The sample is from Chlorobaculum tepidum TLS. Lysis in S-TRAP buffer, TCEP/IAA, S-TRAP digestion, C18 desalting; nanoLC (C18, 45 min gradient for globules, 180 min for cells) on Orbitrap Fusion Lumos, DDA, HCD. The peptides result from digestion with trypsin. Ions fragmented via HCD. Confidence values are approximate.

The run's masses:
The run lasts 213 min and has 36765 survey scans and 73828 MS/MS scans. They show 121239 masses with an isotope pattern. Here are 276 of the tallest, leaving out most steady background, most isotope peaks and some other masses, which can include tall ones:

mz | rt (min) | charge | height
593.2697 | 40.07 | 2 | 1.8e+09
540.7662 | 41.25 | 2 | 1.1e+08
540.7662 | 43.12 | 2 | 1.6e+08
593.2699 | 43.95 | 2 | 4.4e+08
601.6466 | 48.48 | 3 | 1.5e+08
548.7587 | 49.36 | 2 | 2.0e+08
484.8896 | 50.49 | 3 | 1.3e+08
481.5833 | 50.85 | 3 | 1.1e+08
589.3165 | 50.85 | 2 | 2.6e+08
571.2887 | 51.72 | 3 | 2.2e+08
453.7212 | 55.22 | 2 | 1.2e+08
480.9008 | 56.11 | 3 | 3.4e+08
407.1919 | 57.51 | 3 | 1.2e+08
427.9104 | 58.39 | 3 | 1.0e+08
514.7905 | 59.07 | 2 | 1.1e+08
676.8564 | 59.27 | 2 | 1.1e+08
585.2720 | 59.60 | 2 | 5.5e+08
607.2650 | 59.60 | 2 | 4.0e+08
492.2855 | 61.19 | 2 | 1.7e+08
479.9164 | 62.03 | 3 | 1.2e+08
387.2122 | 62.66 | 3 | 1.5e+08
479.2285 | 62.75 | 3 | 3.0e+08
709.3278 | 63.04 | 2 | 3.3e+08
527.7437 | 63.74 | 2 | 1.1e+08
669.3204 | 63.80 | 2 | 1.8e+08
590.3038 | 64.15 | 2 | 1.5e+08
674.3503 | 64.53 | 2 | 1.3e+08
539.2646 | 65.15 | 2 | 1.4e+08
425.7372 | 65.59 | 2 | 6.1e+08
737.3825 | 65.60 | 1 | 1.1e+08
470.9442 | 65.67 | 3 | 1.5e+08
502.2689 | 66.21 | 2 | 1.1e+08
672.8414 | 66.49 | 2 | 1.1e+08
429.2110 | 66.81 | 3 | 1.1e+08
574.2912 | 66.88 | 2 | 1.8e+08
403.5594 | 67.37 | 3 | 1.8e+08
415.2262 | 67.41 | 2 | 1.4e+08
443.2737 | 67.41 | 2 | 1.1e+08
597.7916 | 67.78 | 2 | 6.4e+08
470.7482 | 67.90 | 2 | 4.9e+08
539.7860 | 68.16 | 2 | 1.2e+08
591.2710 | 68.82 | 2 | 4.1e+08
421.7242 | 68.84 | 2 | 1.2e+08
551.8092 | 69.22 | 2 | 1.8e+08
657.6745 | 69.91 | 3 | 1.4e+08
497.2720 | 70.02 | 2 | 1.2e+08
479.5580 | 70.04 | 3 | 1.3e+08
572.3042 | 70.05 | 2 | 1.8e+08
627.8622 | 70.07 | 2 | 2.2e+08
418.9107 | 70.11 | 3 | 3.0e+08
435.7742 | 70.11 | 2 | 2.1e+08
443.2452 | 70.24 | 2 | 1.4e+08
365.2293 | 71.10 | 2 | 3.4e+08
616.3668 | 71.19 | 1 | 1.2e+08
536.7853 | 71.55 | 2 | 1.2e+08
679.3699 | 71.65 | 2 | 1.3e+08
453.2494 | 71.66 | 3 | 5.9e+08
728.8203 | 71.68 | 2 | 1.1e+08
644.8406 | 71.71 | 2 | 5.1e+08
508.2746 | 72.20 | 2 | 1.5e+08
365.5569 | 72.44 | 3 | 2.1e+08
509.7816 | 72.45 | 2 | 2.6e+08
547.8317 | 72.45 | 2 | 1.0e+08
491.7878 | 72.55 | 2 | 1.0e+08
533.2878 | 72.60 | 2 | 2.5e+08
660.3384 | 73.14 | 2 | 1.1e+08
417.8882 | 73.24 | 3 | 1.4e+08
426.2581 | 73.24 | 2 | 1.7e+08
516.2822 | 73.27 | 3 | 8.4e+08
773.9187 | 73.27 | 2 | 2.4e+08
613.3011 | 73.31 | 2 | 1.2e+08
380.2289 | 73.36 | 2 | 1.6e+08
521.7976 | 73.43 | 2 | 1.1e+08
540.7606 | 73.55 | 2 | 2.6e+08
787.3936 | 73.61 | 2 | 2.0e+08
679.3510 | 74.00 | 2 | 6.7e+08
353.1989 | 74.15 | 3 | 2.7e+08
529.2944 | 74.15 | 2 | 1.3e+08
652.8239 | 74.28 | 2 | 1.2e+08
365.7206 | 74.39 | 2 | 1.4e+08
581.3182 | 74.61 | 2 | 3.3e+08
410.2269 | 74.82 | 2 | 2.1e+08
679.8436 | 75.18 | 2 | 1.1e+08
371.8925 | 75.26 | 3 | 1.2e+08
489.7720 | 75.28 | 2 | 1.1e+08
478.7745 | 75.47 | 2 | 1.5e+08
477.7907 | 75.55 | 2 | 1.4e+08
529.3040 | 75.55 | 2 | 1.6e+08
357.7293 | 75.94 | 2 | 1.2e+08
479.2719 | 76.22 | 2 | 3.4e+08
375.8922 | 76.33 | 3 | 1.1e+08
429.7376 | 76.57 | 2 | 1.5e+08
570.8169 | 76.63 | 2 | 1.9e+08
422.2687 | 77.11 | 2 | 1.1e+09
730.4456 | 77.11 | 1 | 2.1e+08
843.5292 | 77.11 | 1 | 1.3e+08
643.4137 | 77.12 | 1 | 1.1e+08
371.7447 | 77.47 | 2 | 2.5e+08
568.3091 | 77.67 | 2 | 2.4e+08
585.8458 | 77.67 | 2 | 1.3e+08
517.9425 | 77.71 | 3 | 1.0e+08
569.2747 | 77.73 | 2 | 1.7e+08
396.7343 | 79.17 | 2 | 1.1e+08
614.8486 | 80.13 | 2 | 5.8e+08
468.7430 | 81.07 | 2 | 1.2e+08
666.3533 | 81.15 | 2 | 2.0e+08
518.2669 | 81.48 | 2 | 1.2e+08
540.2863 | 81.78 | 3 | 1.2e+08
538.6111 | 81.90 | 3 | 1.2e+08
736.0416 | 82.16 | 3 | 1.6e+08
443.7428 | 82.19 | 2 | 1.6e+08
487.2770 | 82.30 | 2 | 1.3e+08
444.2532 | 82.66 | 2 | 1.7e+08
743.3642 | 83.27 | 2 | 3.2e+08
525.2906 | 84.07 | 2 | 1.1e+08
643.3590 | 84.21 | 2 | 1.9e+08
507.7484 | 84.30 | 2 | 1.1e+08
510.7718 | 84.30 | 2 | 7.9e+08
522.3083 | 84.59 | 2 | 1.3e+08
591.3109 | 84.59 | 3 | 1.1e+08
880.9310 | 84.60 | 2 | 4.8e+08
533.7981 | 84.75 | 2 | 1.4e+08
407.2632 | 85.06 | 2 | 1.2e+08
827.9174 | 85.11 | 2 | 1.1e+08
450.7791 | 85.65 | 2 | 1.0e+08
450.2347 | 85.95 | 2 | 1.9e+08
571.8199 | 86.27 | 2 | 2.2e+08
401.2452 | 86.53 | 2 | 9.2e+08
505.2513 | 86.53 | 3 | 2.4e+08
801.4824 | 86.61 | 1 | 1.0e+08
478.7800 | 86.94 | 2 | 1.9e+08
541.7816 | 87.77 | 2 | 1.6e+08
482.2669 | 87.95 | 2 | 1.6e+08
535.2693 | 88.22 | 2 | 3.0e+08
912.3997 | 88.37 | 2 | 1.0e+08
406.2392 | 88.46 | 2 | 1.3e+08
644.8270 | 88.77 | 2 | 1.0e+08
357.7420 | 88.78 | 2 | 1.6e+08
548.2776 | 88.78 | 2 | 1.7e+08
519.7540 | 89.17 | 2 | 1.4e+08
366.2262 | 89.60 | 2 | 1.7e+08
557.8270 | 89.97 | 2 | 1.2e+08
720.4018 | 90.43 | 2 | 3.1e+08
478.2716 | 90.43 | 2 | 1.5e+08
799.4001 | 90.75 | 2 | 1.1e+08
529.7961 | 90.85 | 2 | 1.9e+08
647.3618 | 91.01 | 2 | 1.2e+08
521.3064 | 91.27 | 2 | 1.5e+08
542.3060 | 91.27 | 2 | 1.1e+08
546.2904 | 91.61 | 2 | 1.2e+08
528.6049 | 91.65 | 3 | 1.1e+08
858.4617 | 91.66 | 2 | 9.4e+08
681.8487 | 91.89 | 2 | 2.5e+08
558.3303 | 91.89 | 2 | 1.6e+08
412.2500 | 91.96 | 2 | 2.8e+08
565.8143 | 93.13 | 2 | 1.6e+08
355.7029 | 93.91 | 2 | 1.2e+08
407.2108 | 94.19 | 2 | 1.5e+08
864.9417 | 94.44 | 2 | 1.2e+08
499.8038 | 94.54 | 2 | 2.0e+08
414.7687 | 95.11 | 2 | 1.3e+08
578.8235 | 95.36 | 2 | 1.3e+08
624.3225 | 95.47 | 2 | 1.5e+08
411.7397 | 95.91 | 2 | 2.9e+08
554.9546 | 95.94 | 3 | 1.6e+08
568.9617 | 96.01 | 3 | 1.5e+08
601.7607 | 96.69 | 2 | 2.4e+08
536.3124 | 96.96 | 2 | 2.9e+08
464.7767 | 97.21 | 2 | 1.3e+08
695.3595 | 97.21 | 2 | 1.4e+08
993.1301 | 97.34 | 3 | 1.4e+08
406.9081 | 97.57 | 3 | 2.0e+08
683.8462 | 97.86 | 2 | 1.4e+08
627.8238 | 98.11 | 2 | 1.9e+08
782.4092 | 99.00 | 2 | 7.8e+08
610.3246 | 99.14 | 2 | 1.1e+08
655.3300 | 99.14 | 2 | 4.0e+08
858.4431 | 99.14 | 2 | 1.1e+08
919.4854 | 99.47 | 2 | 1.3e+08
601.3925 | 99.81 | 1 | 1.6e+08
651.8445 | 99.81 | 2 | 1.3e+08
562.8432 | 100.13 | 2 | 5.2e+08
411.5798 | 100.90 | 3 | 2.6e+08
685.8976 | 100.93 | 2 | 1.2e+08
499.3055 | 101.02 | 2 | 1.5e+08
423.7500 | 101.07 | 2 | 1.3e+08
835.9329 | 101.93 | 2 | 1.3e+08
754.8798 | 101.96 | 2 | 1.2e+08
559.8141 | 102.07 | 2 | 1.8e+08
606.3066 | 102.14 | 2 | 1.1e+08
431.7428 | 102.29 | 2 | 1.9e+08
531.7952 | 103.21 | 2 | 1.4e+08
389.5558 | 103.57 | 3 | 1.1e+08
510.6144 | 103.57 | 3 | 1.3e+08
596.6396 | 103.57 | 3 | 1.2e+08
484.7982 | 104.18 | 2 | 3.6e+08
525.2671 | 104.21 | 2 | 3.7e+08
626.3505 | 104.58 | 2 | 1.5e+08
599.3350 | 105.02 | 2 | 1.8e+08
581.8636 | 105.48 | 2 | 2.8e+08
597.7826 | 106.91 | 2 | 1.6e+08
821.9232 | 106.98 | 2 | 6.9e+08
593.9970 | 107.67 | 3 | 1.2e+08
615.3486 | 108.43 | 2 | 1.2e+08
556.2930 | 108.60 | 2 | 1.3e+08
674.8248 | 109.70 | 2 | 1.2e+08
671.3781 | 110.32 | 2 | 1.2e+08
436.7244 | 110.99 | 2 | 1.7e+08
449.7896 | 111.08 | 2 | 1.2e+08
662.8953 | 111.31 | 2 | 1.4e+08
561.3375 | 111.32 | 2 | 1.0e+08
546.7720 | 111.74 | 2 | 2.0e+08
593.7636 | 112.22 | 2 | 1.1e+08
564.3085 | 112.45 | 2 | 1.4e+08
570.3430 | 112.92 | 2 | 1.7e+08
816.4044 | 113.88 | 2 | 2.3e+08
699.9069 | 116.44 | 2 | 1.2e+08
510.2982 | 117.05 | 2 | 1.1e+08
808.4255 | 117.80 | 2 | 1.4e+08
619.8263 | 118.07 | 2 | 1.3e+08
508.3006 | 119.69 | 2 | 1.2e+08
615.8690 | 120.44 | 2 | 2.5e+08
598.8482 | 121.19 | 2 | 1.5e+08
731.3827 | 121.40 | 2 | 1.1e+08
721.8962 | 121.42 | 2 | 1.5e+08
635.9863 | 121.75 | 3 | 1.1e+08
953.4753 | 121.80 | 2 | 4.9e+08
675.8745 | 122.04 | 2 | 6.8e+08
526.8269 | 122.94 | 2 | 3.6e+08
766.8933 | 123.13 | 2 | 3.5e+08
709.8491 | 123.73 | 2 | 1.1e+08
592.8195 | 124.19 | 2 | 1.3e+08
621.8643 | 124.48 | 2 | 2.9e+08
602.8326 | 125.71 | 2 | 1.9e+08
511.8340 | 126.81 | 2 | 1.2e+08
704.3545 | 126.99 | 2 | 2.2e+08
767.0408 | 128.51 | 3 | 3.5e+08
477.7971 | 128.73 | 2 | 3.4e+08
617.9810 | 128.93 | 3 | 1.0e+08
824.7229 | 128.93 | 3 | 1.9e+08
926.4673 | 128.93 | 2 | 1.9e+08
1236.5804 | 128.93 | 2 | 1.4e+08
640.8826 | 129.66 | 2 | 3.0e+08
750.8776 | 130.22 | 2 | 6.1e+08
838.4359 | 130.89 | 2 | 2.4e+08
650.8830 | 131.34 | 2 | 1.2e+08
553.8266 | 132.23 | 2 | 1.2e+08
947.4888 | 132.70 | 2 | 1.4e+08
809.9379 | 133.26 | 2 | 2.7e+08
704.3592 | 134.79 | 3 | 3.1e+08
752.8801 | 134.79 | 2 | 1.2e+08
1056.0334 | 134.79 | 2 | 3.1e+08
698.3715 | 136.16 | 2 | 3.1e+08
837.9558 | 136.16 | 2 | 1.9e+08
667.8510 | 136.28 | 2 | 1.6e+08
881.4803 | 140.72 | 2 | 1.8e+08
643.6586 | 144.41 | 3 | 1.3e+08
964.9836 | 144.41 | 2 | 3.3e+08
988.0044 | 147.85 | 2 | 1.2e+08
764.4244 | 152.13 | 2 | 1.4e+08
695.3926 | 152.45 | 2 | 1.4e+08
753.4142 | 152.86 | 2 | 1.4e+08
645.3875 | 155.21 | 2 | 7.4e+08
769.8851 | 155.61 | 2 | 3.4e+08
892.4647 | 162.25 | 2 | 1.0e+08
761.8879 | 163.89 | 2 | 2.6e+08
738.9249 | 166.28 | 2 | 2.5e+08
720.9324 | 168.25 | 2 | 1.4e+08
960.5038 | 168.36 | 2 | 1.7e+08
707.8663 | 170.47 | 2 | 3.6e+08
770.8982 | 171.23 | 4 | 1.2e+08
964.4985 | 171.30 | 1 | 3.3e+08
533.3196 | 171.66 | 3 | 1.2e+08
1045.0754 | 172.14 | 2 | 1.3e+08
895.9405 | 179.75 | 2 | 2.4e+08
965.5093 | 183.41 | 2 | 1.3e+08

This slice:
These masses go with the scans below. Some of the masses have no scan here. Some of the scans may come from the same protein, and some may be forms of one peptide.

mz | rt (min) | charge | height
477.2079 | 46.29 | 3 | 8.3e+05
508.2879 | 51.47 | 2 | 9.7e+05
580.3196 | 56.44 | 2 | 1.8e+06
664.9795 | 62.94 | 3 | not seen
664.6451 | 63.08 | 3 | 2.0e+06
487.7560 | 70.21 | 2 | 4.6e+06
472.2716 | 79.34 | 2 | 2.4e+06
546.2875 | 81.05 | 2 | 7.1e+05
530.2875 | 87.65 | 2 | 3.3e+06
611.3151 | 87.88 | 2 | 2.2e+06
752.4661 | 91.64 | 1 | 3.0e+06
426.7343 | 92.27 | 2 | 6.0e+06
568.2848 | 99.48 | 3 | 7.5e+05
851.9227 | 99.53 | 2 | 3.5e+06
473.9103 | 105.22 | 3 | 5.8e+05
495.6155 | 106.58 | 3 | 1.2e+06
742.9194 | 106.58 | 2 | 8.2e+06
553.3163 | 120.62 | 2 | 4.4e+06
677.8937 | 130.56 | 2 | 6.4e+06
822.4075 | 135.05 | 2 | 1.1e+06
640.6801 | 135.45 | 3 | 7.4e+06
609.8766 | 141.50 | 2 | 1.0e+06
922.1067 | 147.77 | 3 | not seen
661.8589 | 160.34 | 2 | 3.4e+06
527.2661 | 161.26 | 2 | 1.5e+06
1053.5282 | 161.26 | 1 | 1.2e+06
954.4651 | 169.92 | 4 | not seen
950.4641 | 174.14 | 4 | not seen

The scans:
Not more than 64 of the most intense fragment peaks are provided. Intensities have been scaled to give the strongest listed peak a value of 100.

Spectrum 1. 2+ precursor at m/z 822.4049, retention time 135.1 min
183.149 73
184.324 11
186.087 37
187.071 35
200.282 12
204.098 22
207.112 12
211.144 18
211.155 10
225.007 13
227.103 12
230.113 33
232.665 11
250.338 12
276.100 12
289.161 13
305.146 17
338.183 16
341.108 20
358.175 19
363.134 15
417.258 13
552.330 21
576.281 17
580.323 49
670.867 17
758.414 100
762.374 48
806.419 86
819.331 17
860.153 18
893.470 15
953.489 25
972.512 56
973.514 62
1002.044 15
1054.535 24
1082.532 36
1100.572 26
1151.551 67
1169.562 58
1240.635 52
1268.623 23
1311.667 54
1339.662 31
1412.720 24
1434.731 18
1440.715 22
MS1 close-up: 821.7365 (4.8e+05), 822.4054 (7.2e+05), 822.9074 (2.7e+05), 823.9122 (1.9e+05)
Explained peaks: {"y2 +QG": 204.098, "y3 +T": 305.146, "b3 +RIF": 417.258, "b4 +Y": 580.323, "b6 +PE": 806.419, "b7 +F": 953.489, "b8 +E": 1082.532, "b9 +S": 1169.562, "b10 +V": 1268.623, "b11 +A": 1339.662, "b12 +T": 1440.715, "y2-H2O": 186.087, "y2-NH3": 187.071, "y4-H2O": 358.175, "b9-H2O": 1151.551, "b9-H2O²⁺": 576.281, "a4": 552.330, "a8": 1054.535, "a10": 1240.635, "a11": 1311.667, "a12": 1412.720}
Ranking:
- RIFYPEFESVATQG	very high, 99%
Source protein: TIGR00282 family metallophosphoesterase (CT0357, Q8KFG9)
Probably co-isolated: QNDVSQM(+15.99)PIVSFGAPIGSISENR, charge 3, m/z 821.40; its peaks: y2 289.161, y7 762.374, b7 819.331, y9 972.512, y11 1100.572

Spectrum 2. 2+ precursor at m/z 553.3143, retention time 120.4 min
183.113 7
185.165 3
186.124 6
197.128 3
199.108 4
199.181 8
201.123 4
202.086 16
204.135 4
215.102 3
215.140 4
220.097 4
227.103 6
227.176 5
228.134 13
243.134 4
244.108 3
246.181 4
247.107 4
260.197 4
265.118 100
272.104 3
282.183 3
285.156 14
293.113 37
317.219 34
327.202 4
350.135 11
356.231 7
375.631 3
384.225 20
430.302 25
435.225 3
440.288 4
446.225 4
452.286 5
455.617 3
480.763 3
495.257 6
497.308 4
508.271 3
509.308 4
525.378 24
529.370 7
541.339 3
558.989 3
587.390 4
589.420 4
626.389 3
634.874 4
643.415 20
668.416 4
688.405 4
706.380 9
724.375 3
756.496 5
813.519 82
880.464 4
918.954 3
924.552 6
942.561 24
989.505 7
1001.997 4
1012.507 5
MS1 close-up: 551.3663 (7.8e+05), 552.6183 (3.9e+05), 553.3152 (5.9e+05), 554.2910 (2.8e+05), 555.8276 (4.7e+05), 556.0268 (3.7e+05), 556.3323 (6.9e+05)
Explained peaks: {"y2 +LK": 260.197, "y3 +G": 317.219, "y4 +I": 430.302, "y5 +V": 529.370, "y6 +N": 643.415, "y7 +L": 756.496, "y8 +G": 813.519, "y9 +E": 942.561, "b2 +YE": 293.113, "b3 +G": 350.135, "y6-NH3": 626.389, "y9-H2O": 924.552, "a2": 265.118, "int. LN": 228.134, "int. GLN": 285.156, "int. LNV": 327.202, "int. GLNV": 384.225, "int. LNVI": 440.288}
Ranking:
- YEGLNVIGLK	very high, 99%
Source protein: Acyl-[acyl-carrier-protein]--UDP-N-acetylglucosamine O-acyltransferase (lpxA, Q8KAZ0)

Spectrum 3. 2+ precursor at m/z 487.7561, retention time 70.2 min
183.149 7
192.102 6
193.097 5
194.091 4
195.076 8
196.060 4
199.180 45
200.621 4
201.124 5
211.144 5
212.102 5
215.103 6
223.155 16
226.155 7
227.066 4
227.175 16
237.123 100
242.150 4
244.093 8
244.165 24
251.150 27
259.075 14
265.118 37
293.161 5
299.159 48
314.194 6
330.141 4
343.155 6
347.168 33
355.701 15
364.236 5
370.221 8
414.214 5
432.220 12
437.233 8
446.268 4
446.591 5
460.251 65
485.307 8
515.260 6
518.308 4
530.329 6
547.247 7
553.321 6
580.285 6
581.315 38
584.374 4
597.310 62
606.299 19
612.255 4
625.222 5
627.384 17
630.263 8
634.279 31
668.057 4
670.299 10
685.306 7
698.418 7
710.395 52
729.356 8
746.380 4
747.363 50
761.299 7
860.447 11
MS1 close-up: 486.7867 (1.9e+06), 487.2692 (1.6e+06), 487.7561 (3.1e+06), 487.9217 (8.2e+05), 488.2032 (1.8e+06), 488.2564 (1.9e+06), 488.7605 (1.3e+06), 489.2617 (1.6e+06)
Explained peaks: {"y3 +GDR": 347.168, "y4 +I": 460.251, "y5 +H": 597.310, "y5²⁺": 299.159, "y6 +L": 710.395, "y6²⁺": 355.701, "y7²⁺ +Y": 437.233, "b2 +TY": 265.118, "b4 +LH": 515.260, "y3-NH3": 330.141, "y5-NH3": 580.285, "a2": 237.123, "int. LH-CO": 223.155, "int. LH": 251.150, "int. LHI": 364.236, "int. YLH": 414.214}
Ranking:
- TYLHIGDR	very high, 99%
Source protein: Acyl-[acyl-carrier-protein]--UDP-N-acetylglucosamine O-acyltransferase (lpxA, Q8KAZ0)

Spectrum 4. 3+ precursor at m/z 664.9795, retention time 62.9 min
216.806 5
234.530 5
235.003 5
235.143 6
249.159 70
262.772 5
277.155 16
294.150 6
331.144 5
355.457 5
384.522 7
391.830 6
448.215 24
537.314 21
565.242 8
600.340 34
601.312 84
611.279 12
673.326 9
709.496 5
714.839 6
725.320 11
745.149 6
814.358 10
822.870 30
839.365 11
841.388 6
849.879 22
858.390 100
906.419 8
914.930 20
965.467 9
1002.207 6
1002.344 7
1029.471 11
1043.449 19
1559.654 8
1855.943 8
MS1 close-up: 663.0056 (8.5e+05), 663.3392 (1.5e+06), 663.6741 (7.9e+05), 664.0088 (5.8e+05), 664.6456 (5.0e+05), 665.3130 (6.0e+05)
Explained peaks: {"y4": 448.215, "y5 +Y": 611.279, "y6 +N": 725.320, "y7 +N": 839.365, "y9 +GF": 1043.449, "y14²⁺": 822.870, "y15²⁺ +A": 858.390, "y16²⁺ +L": 914.930, "b2 +YL": 277.155, "y14-NH3²⁺": 814.358, "y15-NH3²⁺": 849.879, "y16-NH3²⁺": 906.419, "a2": 249.159}
Ranking:
- YLASKRDDGFNNYSGER at M+1	very high, 99%
Source protein: Uncharacterized protein (CT1804, Q8KBI3)

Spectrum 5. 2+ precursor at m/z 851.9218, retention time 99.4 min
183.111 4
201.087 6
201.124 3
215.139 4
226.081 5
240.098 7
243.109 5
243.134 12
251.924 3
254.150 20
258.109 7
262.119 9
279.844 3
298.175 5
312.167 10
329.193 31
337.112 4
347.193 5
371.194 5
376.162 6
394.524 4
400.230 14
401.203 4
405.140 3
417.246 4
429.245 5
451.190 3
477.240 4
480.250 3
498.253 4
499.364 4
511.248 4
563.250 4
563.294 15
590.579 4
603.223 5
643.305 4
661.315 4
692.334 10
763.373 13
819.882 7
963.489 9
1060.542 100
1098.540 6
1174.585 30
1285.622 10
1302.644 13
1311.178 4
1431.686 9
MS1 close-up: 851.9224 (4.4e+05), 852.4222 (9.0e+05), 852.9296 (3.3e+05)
Explained peaks: {"y3 +PGR": 329.193, "y4 +A": 400.230, "y5 +Y": 563.294, "y6 +E": 692.334, "y7 +A": 763.373, "y9 +LS": 963.489, "y10 +P": 1060.542, "y11 +N": 1174.585, "y12 +Q": 1302.644, "y13 +E": 1431.686, "b4": 401.203, "b6 +QN": 643.305, "y3-NH3": 312.167, "b3-H2O": 254.150, "b5-H2O": 511.248, "int. SL-H2O": 183.111, "int. AE": 201.087, "int. SL": 201.124, "int. LE-CO": 215.139, "int. EQ-H2O": 240.098, "int. QN": 243.109, "int. LE": 243.134, "int. EQ": 258.109, "int. PLS": 298.175, "int. LEQ": 371.194, "int. PLSAE": 498.253, "int. PLSAEY": 661.315}
Ranking:
- ASLEQNPLSAEYAPGR	very high, 99%
Source protein: Indolepyruvate oxidoreductase subunit IorA (CT0114, Q8KG54)

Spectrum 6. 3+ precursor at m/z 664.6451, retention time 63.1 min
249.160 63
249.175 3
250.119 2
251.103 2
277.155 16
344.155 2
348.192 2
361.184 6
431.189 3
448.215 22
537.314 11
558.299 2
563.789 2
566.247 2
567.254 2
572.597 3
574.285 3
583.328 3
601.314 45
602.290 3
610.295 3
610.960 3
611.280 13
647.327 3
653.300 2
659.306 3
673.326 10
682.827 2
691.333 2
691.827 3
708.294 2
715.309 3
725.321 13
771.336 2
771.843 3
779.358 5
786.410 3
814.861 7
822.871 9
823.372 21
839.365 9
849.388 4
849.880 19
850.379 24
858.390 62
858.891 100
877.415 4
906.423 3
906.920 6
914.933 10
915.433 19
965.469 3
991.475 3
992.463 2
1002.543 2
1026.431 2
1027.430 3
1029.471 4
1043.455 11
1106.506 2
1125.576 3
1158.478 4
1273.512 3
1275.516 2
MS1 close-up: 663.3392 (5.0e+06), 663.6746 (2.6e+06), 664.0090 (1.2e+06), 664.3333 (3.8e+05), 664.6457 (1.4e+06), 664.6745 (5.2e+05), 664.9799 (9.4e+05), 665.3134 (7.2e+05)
Explained peaks: {"y3 +GER": 361.184, "y4 +S": 448.215, "y5 +Y": 611.280, "y6 +N": 725.321, "y7 +N": 839.365, "y9 +GF": 1043.455, "y10 +D": 1158.478, "y11 +D": 1273.512, "y12²⁺ +R": 715.309, "y13²⁺ +K": 779.358, "y14²⁺ +S": 822.871, "y15²⁺ +A": 858.390, "y15³⁺": 572.597, "y16²⁺ +L": 914.933, "y16³⁺": 610.295, "b2 +YL": 277.155, "b3 +A": 348.192, "b12²⁺": 691.333, "y3-NH3": 344.155, "y4-NH3": 431.189, "y6-NH3": 708.294, "y9-NH3": 1026.431, "y15-H2O²⁺": 849.388, "y15-NH3²⁺": 849.880, "y16-NH3²⁺": 906.423, "a2": 249.160, "int. YS": 251.103, "y15-NH3²⁺ isotope": 850.379, "y15²⁺ isotope": 858.891, "y16²⁺ isotope": 915.433}
Ranking:
- YLASKRDDGFNNYSGER	very high, 99%
Source protein: Uncharacterized protein (CT1804, Q8KBI3)

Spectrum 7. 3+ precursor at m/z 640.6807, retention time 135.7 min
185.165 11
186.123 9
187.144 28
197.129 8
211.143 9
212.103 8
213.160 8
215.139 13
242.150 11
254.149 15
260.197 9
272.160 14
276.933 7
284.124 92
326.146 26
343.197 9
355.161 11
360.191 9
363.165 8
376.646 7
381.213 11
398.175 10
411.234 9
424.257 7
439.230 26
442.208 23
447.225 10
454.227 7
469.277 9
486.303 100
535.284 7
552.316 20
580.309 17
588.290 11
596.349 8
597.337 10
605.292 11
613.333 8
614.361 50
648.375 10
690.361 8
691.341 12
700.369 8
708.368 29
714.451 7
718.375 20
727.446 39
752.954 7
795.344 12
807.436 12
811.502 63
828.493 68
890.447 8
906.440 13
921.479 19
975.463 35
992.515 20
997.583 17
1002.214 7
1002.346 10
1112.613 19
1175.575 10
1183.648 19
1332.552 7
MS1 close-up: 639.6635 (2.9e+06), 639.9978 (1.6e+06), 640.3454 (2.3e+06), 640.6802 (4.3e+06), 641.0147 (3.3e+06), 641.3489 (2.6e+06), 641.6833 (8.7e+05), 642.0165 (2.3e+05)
Explained peaks: {"y4": 486.303, "y5 +Q": 614.361, "y6 +L": 727.446, "y7 +T": 828.493, "b2 +IP": 211.143, "b7": 718.375, "b9 +MG": 906.440, "y3-H2O²⁺": 186.123, "y4-NH3": 469.277, "y5-H2O": 596.349, "y5-NH3": 597.337, "b7-H2O": 700.369, "b10-H2O": 975.463, "b12-H2O": 1175.575, "int. TLQ": 343.197, "int. PVY": 360.191, "int. PVYS": 447.225, "int. PVYSSA": 605.292}
Ranking:
- IPVYSSAMGSVTLQPTLR	high, 90%
Source protein: Uncharacterized protein (CT1804, Q8KBI3)

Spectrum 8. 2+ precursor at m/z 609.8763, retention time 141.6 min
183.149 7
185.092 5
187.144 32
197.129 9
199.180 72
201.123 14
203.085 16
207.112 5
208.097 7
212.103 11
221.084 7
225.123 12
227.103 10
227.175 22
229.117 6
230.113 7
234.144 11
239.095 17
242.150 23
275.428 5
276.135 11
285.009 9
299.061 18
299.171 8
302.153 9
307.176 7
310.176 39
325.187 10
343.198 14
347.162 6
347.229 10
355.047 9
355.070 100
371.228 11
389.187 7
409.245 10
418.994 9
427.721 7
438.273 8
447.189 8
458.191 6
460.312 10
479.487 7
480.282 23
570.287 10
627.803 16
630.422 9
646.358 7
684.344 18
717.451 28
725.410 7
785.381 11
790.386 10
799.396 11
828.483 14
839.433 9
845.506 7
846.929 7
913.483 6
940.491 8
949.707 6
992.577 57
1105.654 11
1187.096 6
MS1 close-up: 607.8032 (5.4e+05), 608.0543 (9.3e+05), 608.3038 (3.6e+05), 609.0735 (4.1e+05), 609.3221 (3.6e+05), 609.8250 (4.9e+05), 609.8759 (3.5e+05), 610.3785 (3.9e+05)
Explained peaks: {"y2 +SK": 234.144, "y3 +L": 347.229, "y4 +L": 460.312, "y6 +GL": 630.422, "y7 +S": 717.451, "y8 +Q": 845.506, "y9 +F": 992.577, "y10 +I": 1105.654, "b2 +II": 227.175, "b6": 646.358, "y8-NH3": 828.483, "a2": 199.180, "int. SGLL": 371.228}
Ranking:
- IIFQSGLLLSK	very high, 99%
Source protein: Acyl-[acyl-carrier-protein]--UDP-N-acetylglucosamine O-acyltransferase (lpxA, Q8KAZ0)
Probably co-isolated: IQTLPEDKRAEIEADIMAVYK, charge 4, m/z 609.07; its peaks: b2 242.150, y2 310.176, b3 343.198, y3 409.245, y4 480.282, y7 839.433

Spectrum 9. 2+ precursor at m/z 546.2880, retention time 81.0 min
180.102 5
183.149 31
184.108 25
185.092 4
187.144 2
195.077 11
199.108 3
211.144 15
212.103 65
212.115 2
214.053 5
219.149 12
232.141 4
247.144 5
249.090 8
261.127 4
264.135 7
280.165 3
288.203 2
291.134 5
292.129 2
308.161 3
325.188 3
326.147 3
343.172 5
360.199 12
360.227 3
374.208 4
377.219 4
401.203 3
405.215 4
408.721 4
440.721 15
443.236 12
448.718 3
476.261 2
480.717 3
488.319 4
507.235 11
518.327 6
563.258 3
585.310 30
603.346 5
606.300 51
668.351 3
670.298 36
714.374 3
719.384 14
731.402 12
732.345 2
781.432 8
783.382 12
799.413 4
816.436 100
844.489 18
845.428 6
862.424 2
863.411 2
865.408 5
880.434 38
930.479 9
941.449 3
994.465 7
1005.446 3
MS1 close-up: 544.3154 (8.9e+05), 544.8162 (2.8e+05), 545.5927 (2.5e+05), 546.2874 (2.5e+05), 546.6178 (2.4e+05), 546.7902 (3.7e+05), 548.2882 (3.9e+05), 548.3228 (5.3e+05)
Explained peaks: {"y3 +NAR": 360.199, "y5 +PQ": 585.310, "y6 +M(+15.99)": 732.345, "y7 +L": 845.428, "b2 +FV": 247.144, "b3 +L": 360.227, "y3-NH3": 343.172, "y6-CH4SO": 668.351, "y7-CH4SO": 781.432, "a2": 219.149}
Ranking:
- FVLM(+15.99)PQNAR	high, 90%
Source protein: Indolepyruvate oxidoreductase subunit IorA (CT0114, Q8KG54)
Probably co-isolated: TM(+15.99)LQDTVLR, charge 2, m/z 546.79; its peaks: b2 249.090, y2 288.203, y4 488.319, y5 603.346, y6 731.402, y7 844.489

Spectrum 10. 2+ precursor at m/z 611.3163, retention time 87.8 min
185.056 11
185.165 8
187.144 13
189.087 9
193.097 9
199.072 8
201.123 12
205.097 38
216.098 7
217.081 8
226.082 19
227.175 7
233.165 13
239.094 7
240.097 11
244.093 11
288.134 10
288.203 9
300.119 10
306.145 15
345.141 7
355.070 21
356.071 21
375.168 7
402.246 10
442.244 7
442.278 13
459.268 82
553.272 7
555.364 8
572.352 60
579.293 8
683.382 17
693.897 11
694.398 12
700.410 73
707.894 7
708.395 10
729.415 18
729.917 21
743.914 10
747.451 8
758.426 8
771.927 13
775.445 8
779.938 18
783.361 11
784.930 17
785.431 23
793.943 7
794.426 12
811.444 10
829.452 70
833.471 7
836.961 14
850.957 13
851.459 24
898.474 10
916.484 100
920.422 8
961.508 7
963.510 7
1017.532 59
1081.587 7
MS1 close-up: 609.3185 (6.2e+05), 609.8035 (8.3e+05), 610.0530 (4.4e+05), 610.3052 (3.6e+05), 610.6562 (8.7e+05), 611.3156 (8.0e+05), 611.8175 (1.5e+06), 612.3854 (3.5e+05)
Explained peaks: {"y2 +IR": 288.203, "y3 +N": 402.246, "y4 +G": 459.268, "y5 +L": 572.352, "y6 +Q": 700.410, "y7 +E": 829.452, "y8 +S": 916.484, "y9 +T": 1017.532, "b2 +GF": 205.097, "b3 +T": 306.145, "y4-NH3": 442.244, "y6-NH3": 683.382, "y7-H2O": 811.444, "y8-H2O": 898.474, "b3-H2O": 288.134, "b4-H2O": 375.168, "int. TS": 189.087, "int. SE-H2O": 199.072, "int. SE": 217.081, "int. SEQ": 345.141}
Ranking:
- GFTSEQLGNIR	very high, 99%
Source protein: Acyl-[acyl-carrier-protein]--UDP-N-acetylglucosamine O-acyltransferase (lpxA, Q8KAZ0)

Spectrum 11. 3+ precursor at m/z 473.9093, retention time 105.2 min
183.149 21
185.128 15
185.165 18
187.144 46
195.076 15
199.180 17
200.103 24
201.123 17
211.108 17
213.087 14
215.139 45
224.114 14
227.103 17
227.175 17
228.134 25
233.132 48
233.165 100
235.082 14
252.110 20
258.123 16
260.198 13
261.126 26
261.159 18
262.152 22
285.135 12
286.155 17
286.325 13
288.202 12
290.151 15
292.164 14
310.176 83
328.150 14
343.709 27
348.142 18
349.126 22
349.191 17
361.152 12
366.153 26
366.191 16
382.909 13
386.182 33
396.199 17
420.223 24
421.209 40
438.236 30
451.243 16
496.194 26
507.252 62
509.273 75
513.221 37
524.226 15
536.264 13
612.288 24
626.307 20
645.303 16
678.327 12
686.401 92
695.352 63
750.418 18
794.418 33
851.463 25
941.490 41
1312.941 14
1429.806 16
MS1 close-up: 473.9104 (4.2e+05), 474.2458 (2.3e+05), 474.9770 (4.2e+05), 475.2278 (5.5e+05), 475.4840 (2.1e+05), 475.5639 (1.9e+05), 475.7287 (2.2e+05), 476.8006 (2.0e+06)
Explained peaks: {"y2 +YK": 310.176, "y3 +Q": 438.236, "y4 +A": 509.273, "y5 +W": 695.352, "y6 +V": 794.418, "y7 +F": 941.490, "b2 +LN": 228.134, "b5 +NHF": 626.307, "y2-H2O": 292.164, "y3-H2O": 420.223, "y3-NH3": 421.209, "y5-NH3": 678.327, "y10-NH3²⁺": 645.303, "b2-NH3": 211.108, "int. NNH": 366.153, "int. WAQ": 386.182, "int. NNHF": 513.221}
Ranking:
- LNNHFVWAQYK	very high, 99%
Source protein: Uncharacterized protein (CT1804, Q8KBI3)

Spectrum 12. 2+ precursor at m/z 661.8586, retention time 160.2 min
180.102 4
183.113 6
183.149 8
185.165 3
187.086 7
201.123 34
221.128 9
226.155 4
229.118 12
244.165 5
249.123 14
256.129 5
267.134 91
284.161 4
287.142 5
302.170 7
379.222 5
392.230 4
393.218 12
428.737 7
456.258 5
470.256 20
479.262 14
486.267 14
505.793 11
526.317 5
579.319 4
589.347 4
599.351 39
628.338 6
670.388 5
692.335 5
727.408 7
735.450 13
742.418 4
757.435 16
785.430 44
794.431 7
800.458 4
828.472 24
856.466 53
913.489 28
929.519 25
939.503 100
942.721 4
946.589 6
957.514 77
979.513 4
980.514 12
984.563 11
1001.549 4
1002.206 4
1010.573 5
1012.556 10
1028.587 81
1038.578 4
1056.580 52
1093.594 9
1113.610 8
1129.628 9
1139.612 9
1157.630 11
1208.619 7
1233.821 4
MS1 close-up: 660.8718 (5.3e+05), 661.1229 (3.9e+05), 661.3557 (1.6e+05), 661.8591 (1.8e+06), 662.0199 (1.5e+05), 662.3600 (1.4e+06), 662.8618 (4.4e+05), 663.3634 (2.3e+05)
Explained peaks: {"y2 +TF": 267.134, "b4": 486.267, "b5 +L": 599.351, "b6 +W": 785.430, "b6²⁺": 393.218, "b7 +A": 856.466, "b7²⁺": 428.737, "b8 +T": 957.514, "b8²⁺": 479.262, "b9 +V": 1056.580, "b10 +T": 1157.630, "b10²⁺": 579.319, "y2-H2O": 249.123, "b8-H2O": 939.503, "b8-H2O²⁺": 470.256, "b9-H2O": 1038.578, "b10-H2O": 1139.612, "a6": 757.435, "a7": 828.472, "a8": 929.519, "a9": 1028.587, "a10": 1129.628, "int. TV-H2O": 183.113, "int. TV": 201.123, "int. TVT-H2O": 284.161, "int. TVT": 302.170}
Ranking:
- LRSELWATVTF	very high, 99%
Source protein: Uncharacterized protein (CT1804, Q8KBI3)

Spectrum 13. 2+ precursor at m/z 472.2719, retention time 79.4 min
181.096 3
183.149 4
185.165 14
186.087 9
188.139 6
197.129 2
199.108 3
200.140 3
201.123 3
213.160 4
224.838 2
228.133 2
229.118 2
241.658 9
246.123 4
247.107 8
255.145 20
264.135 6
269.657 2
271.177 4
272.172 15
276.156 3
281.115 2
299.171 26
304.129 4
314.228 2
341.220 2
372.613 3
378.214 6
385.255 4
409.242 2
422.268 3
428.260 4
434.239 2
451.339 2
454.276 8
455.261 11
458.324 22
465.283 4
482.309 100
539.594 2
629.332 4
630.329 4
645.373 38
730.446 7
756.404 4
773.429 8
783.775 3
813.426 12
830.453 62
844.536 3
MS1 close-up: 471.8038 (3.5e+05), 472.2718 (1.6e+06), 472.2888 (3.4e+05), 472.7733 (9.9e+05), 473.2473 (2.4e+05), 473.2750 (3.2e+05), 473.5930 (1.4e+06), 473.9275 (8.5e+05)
Explained peaks: {"y2 +PR": 272.172, "y3 +L": 385.255, "y4 +P": 482.309, "y4²⁺": 241.658, "y5 +Y": 645.373, "y6 +Q": 773.429, "y7 +G": 830.453, "b3 +IGQ": 299.171, "y2-NH3": 255.145, "y4-NH3": 465.283, "y6-NH3": 756.404, "y7-NH3": 813.426, "a3": 271.177, "int. GQ": 186.087}
Ranking:
- IGQYPLPR	very high, 99%
Source protein: Indolepyruvate oxidoreductase subunit IorA (CT0114, Q8KG54)

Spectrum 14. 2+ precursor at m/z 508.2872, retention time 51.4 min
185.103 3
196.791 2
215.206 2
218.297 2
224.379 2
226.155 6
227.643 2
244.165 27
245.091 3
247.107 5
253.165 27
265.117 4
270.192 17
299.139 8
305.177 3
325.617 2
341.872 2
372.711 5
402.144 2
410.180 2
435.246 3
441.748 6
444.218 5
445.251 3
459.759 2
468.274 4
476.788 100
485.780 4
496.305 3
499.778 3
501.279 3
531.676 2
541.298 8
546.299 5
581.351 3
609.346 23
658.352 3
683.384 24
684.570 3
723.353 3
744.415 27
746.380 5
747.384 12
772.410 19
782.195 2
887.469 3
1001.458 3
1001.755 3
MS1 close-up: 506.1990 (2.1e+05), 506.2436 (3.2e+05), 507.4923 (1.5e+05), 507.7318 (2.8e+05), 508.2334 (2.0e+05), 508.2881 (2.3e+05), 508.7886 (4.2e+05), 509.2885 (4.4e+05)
Explained peaks: none made
Ranking: none found

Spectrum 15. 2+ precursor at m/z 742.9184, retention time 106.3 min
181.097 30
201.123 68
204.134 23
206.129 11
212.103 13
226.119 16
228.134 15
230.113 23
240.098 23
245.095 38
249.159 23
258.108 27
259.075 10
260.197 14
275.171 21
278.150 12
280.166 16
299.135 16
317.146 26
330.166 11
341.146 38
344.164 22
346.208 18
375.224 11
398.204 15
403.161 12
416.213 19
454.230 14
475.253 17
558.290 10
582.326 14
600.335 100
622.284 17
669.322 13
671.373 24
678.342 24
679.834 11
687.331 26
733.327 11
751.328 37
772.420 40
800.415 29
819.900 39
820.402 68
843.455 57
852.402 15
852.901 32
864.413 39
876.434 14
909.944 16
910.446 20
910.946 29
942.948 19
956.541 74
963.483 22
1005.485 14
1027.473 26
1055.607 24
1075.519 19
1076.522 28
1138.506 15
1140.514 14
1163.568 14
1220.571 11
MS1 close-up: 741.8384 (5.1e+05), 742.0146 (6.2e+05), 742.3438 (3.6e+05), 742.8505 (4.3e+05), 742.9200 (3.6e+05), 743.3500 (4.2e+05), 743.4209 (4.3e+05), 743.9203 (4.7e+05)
Explained peaks: {"y2 +LK": 260.197, "y3 +D": 375.224, "y5 +PQ": 600.335, "y6 +A": 671.373, "y7 +T": 772.420, "y8 +A": 843.455, "y9 +L": 956.541, "y10 +V": 1055.607, "b2 +IS": 201.123, "y5-H2O": 582.326, "int. TGA-H2O": 212.103, "int. GAV": 228.134, "int. TGA": 230.113, "int. STGA": 317.146, "int. PQD": 341.146, "int. TAPQ": 398.204, "int. PQDL": 454.230}
Ranking:
- ISTGAVLATAPQDLK	very high, 99%
Source protein: Acyl-[acyl-carrier-protein]--UDP-N-acetylglucosamine O-acyltransferase (lpxA, Q8KAZ0)
Probably co-isolated: TVEQYIEM(+15.99)EAAGK, charge 2, m/z 742.85; its peaks: y2 204.134, y3 275.171, b3 330.166, y4 346.208, y5 475.253, y6 622.284, y7 751.328, y8 864.413, y9 1027.473

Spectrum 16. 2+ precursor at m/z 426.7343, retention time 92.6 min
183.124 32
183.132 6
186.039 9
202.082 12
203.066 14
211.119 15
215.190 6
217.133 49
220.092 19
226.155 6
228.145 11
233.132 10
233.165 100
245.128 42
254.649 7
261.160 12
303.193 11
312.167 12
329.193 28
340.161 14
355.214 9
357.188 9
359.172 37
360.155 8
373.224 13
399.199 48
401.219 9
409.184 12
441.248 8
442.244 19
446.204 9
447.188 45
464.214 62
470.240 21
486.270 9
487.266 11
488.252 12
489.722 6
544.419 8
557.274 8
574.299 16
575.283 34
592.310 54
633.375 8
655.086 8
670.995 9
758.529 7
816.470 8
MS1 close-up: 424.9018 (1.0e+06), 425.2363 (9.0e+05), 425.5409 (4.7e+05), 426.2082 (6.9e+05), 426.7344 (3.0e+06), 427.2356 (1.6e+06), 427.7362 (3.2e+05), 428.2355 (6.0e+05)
Explained peaks: {"y2 +NS": 220.092, "y4 +PF": 464.214, "y5 +K": 592.310, "b2 +FL": 261.160, "b5 +KPF": 633.375, "y2-H2O": 202.082, "y2-NH3": 203.066, "y4-H2O": 446.204, "y4-NH3": 447.188, "y5-H2O": 574.299, "y5-NH3": 575.283, "a2": 233.165, "int. PF-CO": 217.133, "int. KP": 226.155, "int. PF": 245.128, "int. PFN": 359.172, "int. KPF": 373.224, "int. KPFN": 487.266}
Ranking:
- FLKPFNS	high, 90%
Source protein: Acyl-[acyl-carrier-protein]--UDP-N-acetylglucosamine O-acyltransferase (lpxA, Q8KAZ0)

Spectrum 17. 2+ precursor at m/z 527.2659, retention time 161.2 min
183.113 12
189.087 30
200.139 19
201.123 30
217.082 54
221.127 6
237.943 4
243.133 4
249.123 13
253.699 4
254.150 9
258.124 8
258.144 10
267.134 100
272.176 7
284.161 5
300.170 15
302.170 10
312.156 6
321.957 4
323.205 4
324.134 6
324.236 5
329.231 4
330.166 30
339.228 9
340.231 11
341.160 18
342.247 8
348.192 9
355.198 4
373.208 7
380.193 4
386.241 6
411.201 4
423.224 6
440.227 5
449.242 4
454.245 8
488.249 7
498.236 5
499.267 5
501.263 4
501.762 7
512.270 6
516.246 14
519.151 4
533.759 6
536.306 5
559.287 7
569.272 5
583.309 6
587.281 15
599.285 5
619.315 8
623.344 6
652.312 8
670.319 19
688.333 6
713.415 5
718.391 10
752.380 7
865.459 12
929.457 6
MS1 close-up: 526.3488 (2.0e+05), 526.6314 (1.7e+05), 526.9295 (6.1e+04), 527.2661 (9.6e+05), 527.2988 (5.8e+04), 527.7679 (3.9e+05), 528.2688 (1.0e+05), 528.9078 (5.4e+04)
Against scan 12, the neutral mass is about 269.19 Da lighter. Shared peaks include scan 12's y2. Shifted by that mass: scan 12's b4 to 217.082 (b2 here), b5 to 330.166 (b3 here), b6 to 516.246 (b4 here), b7 to 587.281 (b5 here), b8 to 688.333 (b6 here).
Explained peaks: {"y2 +TF": 267.134, "b2 +SE": 217.082, "b3 +L": 330.166, "b4 +W": 516.246, "b5 +A": 587.281, "b6 +T": 688.333, "y2-H2O": 249.123, "y3-H2O": 348.192, "y4-H2O": 449.242, "b3-H2O": 312.156, "b4-H2O": 498.236, "b5-H2O": 569.272, "b6-H2O": 670.319, "a2": 189.087, "a3": 302.170, "a4": 488.249, "a5": 559.287, "int. EL": 243.133, "int. WA": 258.124, "int. LW-CO": 272.176, "int. LW": 300.170, "int. ATVT": 373.208}
Ranking:
- SELWATVTF	very high, 99%
Source protein: Uncharacterized protein (CT1804, Q8KBI3)
Probably co-isolated: ISGKIDVLESLFEK, charge 3, m/z 526.63; its peaks: b2 201.123, b3 258.144, b4 386.241, y3 423.224, y4 536.306, y5 623.344, b7 713.415, y6 752.380

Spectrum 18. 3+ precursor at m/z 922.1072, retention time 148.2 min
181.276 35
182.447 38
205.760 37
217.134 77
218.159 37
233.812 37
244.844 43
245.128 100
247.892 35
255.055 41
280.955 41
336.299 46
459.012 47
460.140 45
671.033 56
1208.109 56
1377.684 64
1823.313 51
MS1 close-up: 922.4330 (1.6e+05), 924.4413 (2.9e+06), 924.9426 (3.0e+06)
Explained peaks: none made
Ranking: not identified

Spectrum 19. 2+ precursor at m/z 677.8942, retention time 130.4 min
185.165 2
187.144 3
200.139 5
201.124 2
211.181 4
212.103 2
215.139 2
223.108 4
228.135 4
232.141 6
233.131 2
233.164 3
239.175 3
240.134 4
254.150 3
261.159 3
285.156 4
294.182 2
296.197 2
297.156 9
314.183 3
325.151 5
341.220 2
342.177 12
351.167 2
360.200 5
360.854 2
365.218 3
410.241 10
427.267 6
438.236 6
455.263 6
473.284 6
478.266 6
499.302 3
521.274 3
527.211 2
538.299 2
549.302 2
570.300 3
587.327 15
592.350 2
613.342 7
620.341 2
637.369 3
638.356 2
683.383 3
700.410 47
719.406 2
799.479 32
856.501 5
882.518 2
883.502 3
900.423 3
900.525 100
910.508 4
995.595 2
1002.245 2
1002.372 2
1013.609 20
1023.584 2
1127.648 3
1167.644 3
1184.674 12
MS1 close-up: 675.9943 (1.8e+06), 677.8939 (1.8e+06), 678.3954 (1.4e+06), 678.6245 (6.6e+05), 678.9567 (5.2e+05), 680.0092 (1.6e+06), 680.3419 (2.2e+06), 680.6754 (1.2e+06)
Explained peaks: {"y2 +GR": 232.141, "y3 +Q": 360.200, "y4 +L": 473.284, "y5 +N": 587.327, "y6 +L": 700.410, "y7 +V": 799.479, "y8 +T": 900.525, "y9 +I": 1013.609, "y10 +N": 1127.648, "y11 +G": 1184.674, "b3 +GLG": 228.135, "b4 +N": 342.177, "b5 +I": 455.263, "b10": 995.595, "y5-NH3": 570.300, "y6-NH3": 683.383, "y8-NH3": 883.502, "y11-NH3": 1167.644, "b4-NH3": 325.151, "b5-NH3": 438.236, "b6-H2O": 538.299, "b7-H2O": 637.369, "b7-NH3": 638.356, "a3": 200.139, "a4": 314.183, "a5": 427.267, "int. IT-CO": 187.144, "int. TV": 201.124, "int. IT": 215.139, "int. LGN": 285.156, "int. LNL": 341.220}
Ranking:
- GLGNITVLNLQGR	very high, 99%
Source protein: TIGR00282 family metallophosphoesterase (CT0357, Q8KFG9)

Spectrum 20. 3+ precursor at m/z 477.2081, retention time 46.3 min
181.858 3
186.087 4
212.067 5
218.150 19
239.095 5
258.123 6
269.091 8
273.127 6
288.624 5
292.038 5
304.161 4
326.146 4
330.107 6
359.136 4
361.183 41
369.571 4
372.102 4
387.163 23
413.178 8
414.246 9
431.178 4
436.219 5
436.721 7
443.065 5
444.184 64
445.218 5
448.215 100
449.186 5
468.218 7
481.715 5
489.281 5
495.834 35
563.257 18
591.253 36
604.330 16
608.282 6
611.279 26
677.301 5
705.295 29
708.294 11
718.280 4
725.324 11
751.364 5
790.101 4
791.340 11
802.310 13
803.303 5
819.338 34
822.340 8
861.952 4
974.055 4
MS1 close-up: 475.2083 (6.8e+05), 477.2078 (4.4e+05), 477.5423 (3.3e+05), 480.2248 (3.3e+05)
Compared with scan 6, this peptide measures about 562.31 Da lighter. Shared peaks include that scan's y3, y4, y5 and y6.
Explained peaks: {"y2 +ER": 304.161, "y3 +G": 361.183, "y4 +S": 448.215, "y5 +Y": 611.279, "y6 +N": 725.324, "b3 +RDD": 387.163, "b4 +G": 444.184, "b5 +F": 591.253, "b6 +N": 705.295, "b7 +N": 819.338, "y6-NH3": 708.294, "y7-NH3": 822.340, "b7-NH3": 802.310, "a5": 563.257, "a6": 677.301, "a7": 791.340}
Ranking:
- RDDGFNNYSGER	very high, 99%
Source protein: Uncharacterized protein (CT1804, Q8KBI3)

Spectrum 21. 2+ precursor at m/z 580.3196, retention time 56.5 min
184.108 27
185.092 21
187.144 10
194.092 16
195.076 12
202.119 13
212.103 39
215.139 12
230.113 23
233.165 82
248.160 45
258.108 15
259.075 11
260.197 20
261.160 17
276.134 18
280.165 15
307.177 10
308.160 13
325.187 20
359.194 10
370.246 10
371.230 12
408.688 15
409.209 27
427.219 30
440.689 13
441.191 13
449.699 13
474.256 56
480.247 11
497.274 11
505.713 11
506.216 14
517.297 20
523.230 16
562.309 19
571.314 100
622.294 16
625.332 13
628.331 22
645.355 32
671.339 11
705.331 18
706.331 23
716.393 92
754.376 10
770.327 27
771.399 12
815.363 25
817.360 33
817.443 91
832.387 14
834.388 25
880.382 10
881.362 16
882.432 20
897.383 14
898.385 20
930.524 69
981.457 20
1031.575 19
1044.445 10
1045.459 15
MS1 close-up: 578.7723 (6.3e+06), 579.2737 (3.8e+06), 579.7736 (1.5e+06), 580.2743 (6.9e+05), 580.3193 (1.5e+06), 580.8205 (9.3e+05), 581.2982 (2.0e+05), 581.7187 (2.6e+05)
Explained peaks: {"y2 +LK": 260.197, "y4 +EQ": 517.297, "y5 +Q": 645.355, "y6 +A": 716.393, "y7 +T": 817.443, "y8 +L": 930.524, "y9 +T": 1031.575, "b2 +QT": 230.113, "y3-H2O": 370.246, "y3-NH3": 371.230, "y5-NH3": 628.331, "b2-H2O": 212.103, "b3-H2O": 325.187, "b4-NH3": 427.219, "b5-H2O": 497.274, "b6-H2O": 625.332, "b7-H2O": 754.376, "b8-H2O": 882.432, "a2": 202.119, "precursor-H2O²⁺": 571.314, "int. TL-CO": 187.144, "int. TL": 215.139, "int. QE": 258.108}
Ranking:
- QTLTAQEQLK	very high, 99%
Source protein: RNA polymerase sigma-70 factor, ECF subfamily (CT0648, Q8KEN8)

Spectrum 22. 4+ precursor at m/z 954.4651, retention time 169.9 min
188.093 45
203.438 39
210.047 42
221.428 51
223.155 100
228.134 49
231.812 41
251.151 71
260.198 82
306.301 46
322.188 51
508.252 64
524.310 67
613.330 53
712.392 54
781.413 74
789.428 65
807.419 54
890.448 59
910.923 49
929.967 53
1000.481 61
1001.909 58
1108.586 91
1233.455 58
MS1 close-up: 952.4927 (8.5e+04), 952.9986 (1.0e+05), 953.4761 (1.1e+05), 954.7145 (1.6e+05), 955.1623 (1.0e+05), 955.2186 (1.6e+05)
Explained peaks: {"y2 +LK": 260.198, "y4 +TY": 524.310, "y6 +QE": 781.413, "y9 +DLV": 1108.586, "b5": 508.252, "int. AHI": 322.188}
Ranking:
- EAVAHINSLYNYALHLTM(+15.99)NPDDAHDLVQETYLK	low, 60%
- something else	low, 40%
Source protein: RNA polymerase sigma-70 factor, ECF subfamily (CT0648, Q8KEN8), if the peptide is right

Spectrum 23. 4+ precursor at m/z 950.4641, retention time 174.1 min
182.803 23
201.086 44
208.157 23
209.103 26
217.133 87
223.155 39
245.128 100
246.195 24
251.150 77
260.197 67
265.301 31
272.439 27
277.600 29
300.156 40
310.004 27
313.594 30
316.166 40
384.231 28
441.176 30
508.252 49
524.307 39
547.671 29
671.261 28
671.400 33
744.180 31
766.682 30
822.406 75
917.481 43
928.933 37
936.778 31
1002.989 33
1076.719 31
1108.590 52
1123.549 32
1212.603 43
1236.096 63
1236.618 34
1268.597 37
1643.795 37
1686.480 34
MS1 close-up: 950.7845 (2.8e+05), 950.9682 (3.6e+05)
Explained peaks: {"y2 +LK": 260.197, "y4 +TY": 524.307, "y9": 1108.590, "y14": 1643.795, "b2 +EA": 201.086, "b3 +V": 300.156, "b5 +AH": 508.252, "b8 +INS": 822.406, "b11 +LYN": 1212.603, "b9-H2O": 917.481, "b23-H2O²⁺": 1268.597, "int. YNY": 441.176}
Ranking:
- EAVAHINSLYNYALHLTMNPDDAHDLVQETYLK	high, 90%
Source protein: RNA polymerase sigma-70 factor, ECF subfamily (CT0648, Q8KEN8)

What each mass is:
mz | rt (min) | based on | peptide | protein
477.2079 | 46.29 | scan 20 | RDDGFNNYSGER | Uncharacterized protein (Q8KBI3)
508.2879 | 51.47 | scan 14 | unlabelled | -
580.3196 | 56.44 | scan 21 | QTLTAQEQLK | RNA polymerase sigma-70 factor, ECF subfamily (Q8KEN8)
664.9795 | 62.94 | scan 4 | YLASKRDDGFNNYSGER at M+1 | Uncharacterized protein (Q8KBI3)
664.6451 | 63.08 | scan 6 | YLASKRDDGFNNYSGER | Uncharacterized protein (Q8KBI3)
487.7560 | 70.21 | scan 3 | TYLHIGDR | lpxA
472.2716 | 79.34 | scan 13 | IGQYPLPR | Indolepyruvate oxidoreductase subunit IorA (Q8KG54)
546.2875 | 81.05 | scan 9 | FVLM(+15.99)PQNAR | Indolepyruvate oxidoreductase subunit IorA (Q8KG54)
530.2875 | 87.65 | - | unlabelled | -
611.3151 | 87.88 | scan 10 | GFTSEQLGNIR | lpxA
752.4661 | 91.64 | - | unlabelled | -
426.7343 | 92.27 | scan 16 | FLKPFNS | lpxA
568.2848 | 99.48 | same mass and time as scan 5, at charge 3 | ASLEQNPLSAEYAPGR | Indolepyruvate oxidoreductase subunit IorA (Q8KG54)
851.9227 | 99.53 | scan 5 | ASLEQNPLSAEYAPGR | Indolepyruvate oxidoreductase subunit IorA (Q8KG54)
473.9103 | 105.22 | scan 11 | LNNHFVWAQYK | Uncharacterized protein (Q8KBI3)
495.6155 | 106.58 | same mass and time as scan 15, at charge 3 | ISTGAVLATAPQDLK | lpxA
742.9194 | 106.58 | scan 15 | ISTGAVLATAPQDLK | lpxA
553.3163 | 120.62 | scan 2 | YEGLNVIGLK | lpxA
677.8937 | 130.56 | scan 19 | GLGNITVLNLQGR | TIGR00282 family metallophosphoesterase (Q8KFG9)
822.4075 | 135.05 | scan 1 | RIFYPEFESVATQG | TIGR00282 family metallophosphoesterase (Q8KFG9)
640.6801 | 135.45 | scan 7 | IPVYSSAMGSVTLQPTLR | Uncharacterized protein (Q8KBI3)
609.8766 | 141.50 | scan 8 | IIFQSGLLLSK | lpxA
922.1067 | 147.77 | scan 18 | unlabelled | -
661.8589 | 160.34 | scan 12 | LRSELWATVTF | Uncharacterized protein (Q8KBI3)
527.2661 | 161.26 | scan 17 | SELWATVTF | Uncharacterized protein (Q8KBI3)
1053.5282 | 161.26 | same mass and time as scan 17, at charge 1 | SELWATVTF | Uncharacterized protein (Q8KBI3)
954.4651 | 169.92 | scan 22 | EAVAHINSLYNYALHLTM(+15.99)NPDDAHDLVQETYLK (uncertain) | RNA polymerase sigma-70 factor, ECF subfamily (Q8KEN8), if the peptide is right
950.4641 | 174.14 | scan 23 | EAVAHINSLYNYALHLTMNPDDAHDLVQETYLK | RNA polymerase sigma-70 factor, ECF subfamily (Q8KEN8)

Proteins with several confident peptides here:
- Scans 1 and 19: 2 peptides of TIGR00282 family metallophosphoesterase (CT0357, Q8KFG9). These scans cover residues 113-125 and 260-273 of its 273 residues.
- Scans 2, 3, 8, 10, 15 and 16: 6 peptides of Acyl-[acyl-carrier-protein]--UDP-N-acetylglucosamine O-acyltransferase (lpxA, Q8KAZ0). These scans cover residues 58-72, 78-85, 190-199, 202-212, 217-227 and 258-264 of its 264 residues.
- Scans 4, 6, 7, 11, 12, 17 and 20: 6 peptides of Uncharacterized protein (CT1804, Q8KBI3). These scans cover residues 330-386 of its 386 residues.
- Scans 5, 9 and 13: 3 peptides of Indolepyruvate oxidoreductase subunit IorA (CT0114, Q8KG54). These scans cover residues 181-205 and 265-272 of its 536 residues.
- Scans 21 and 23: 2 peptides of RNA polymerase sigma-70 factor, ECF subfamily (CT0648, Q8KEN8). These scans cover residues 6-15 and 22-54 of its 198 residues. Scan 22 may belong here too.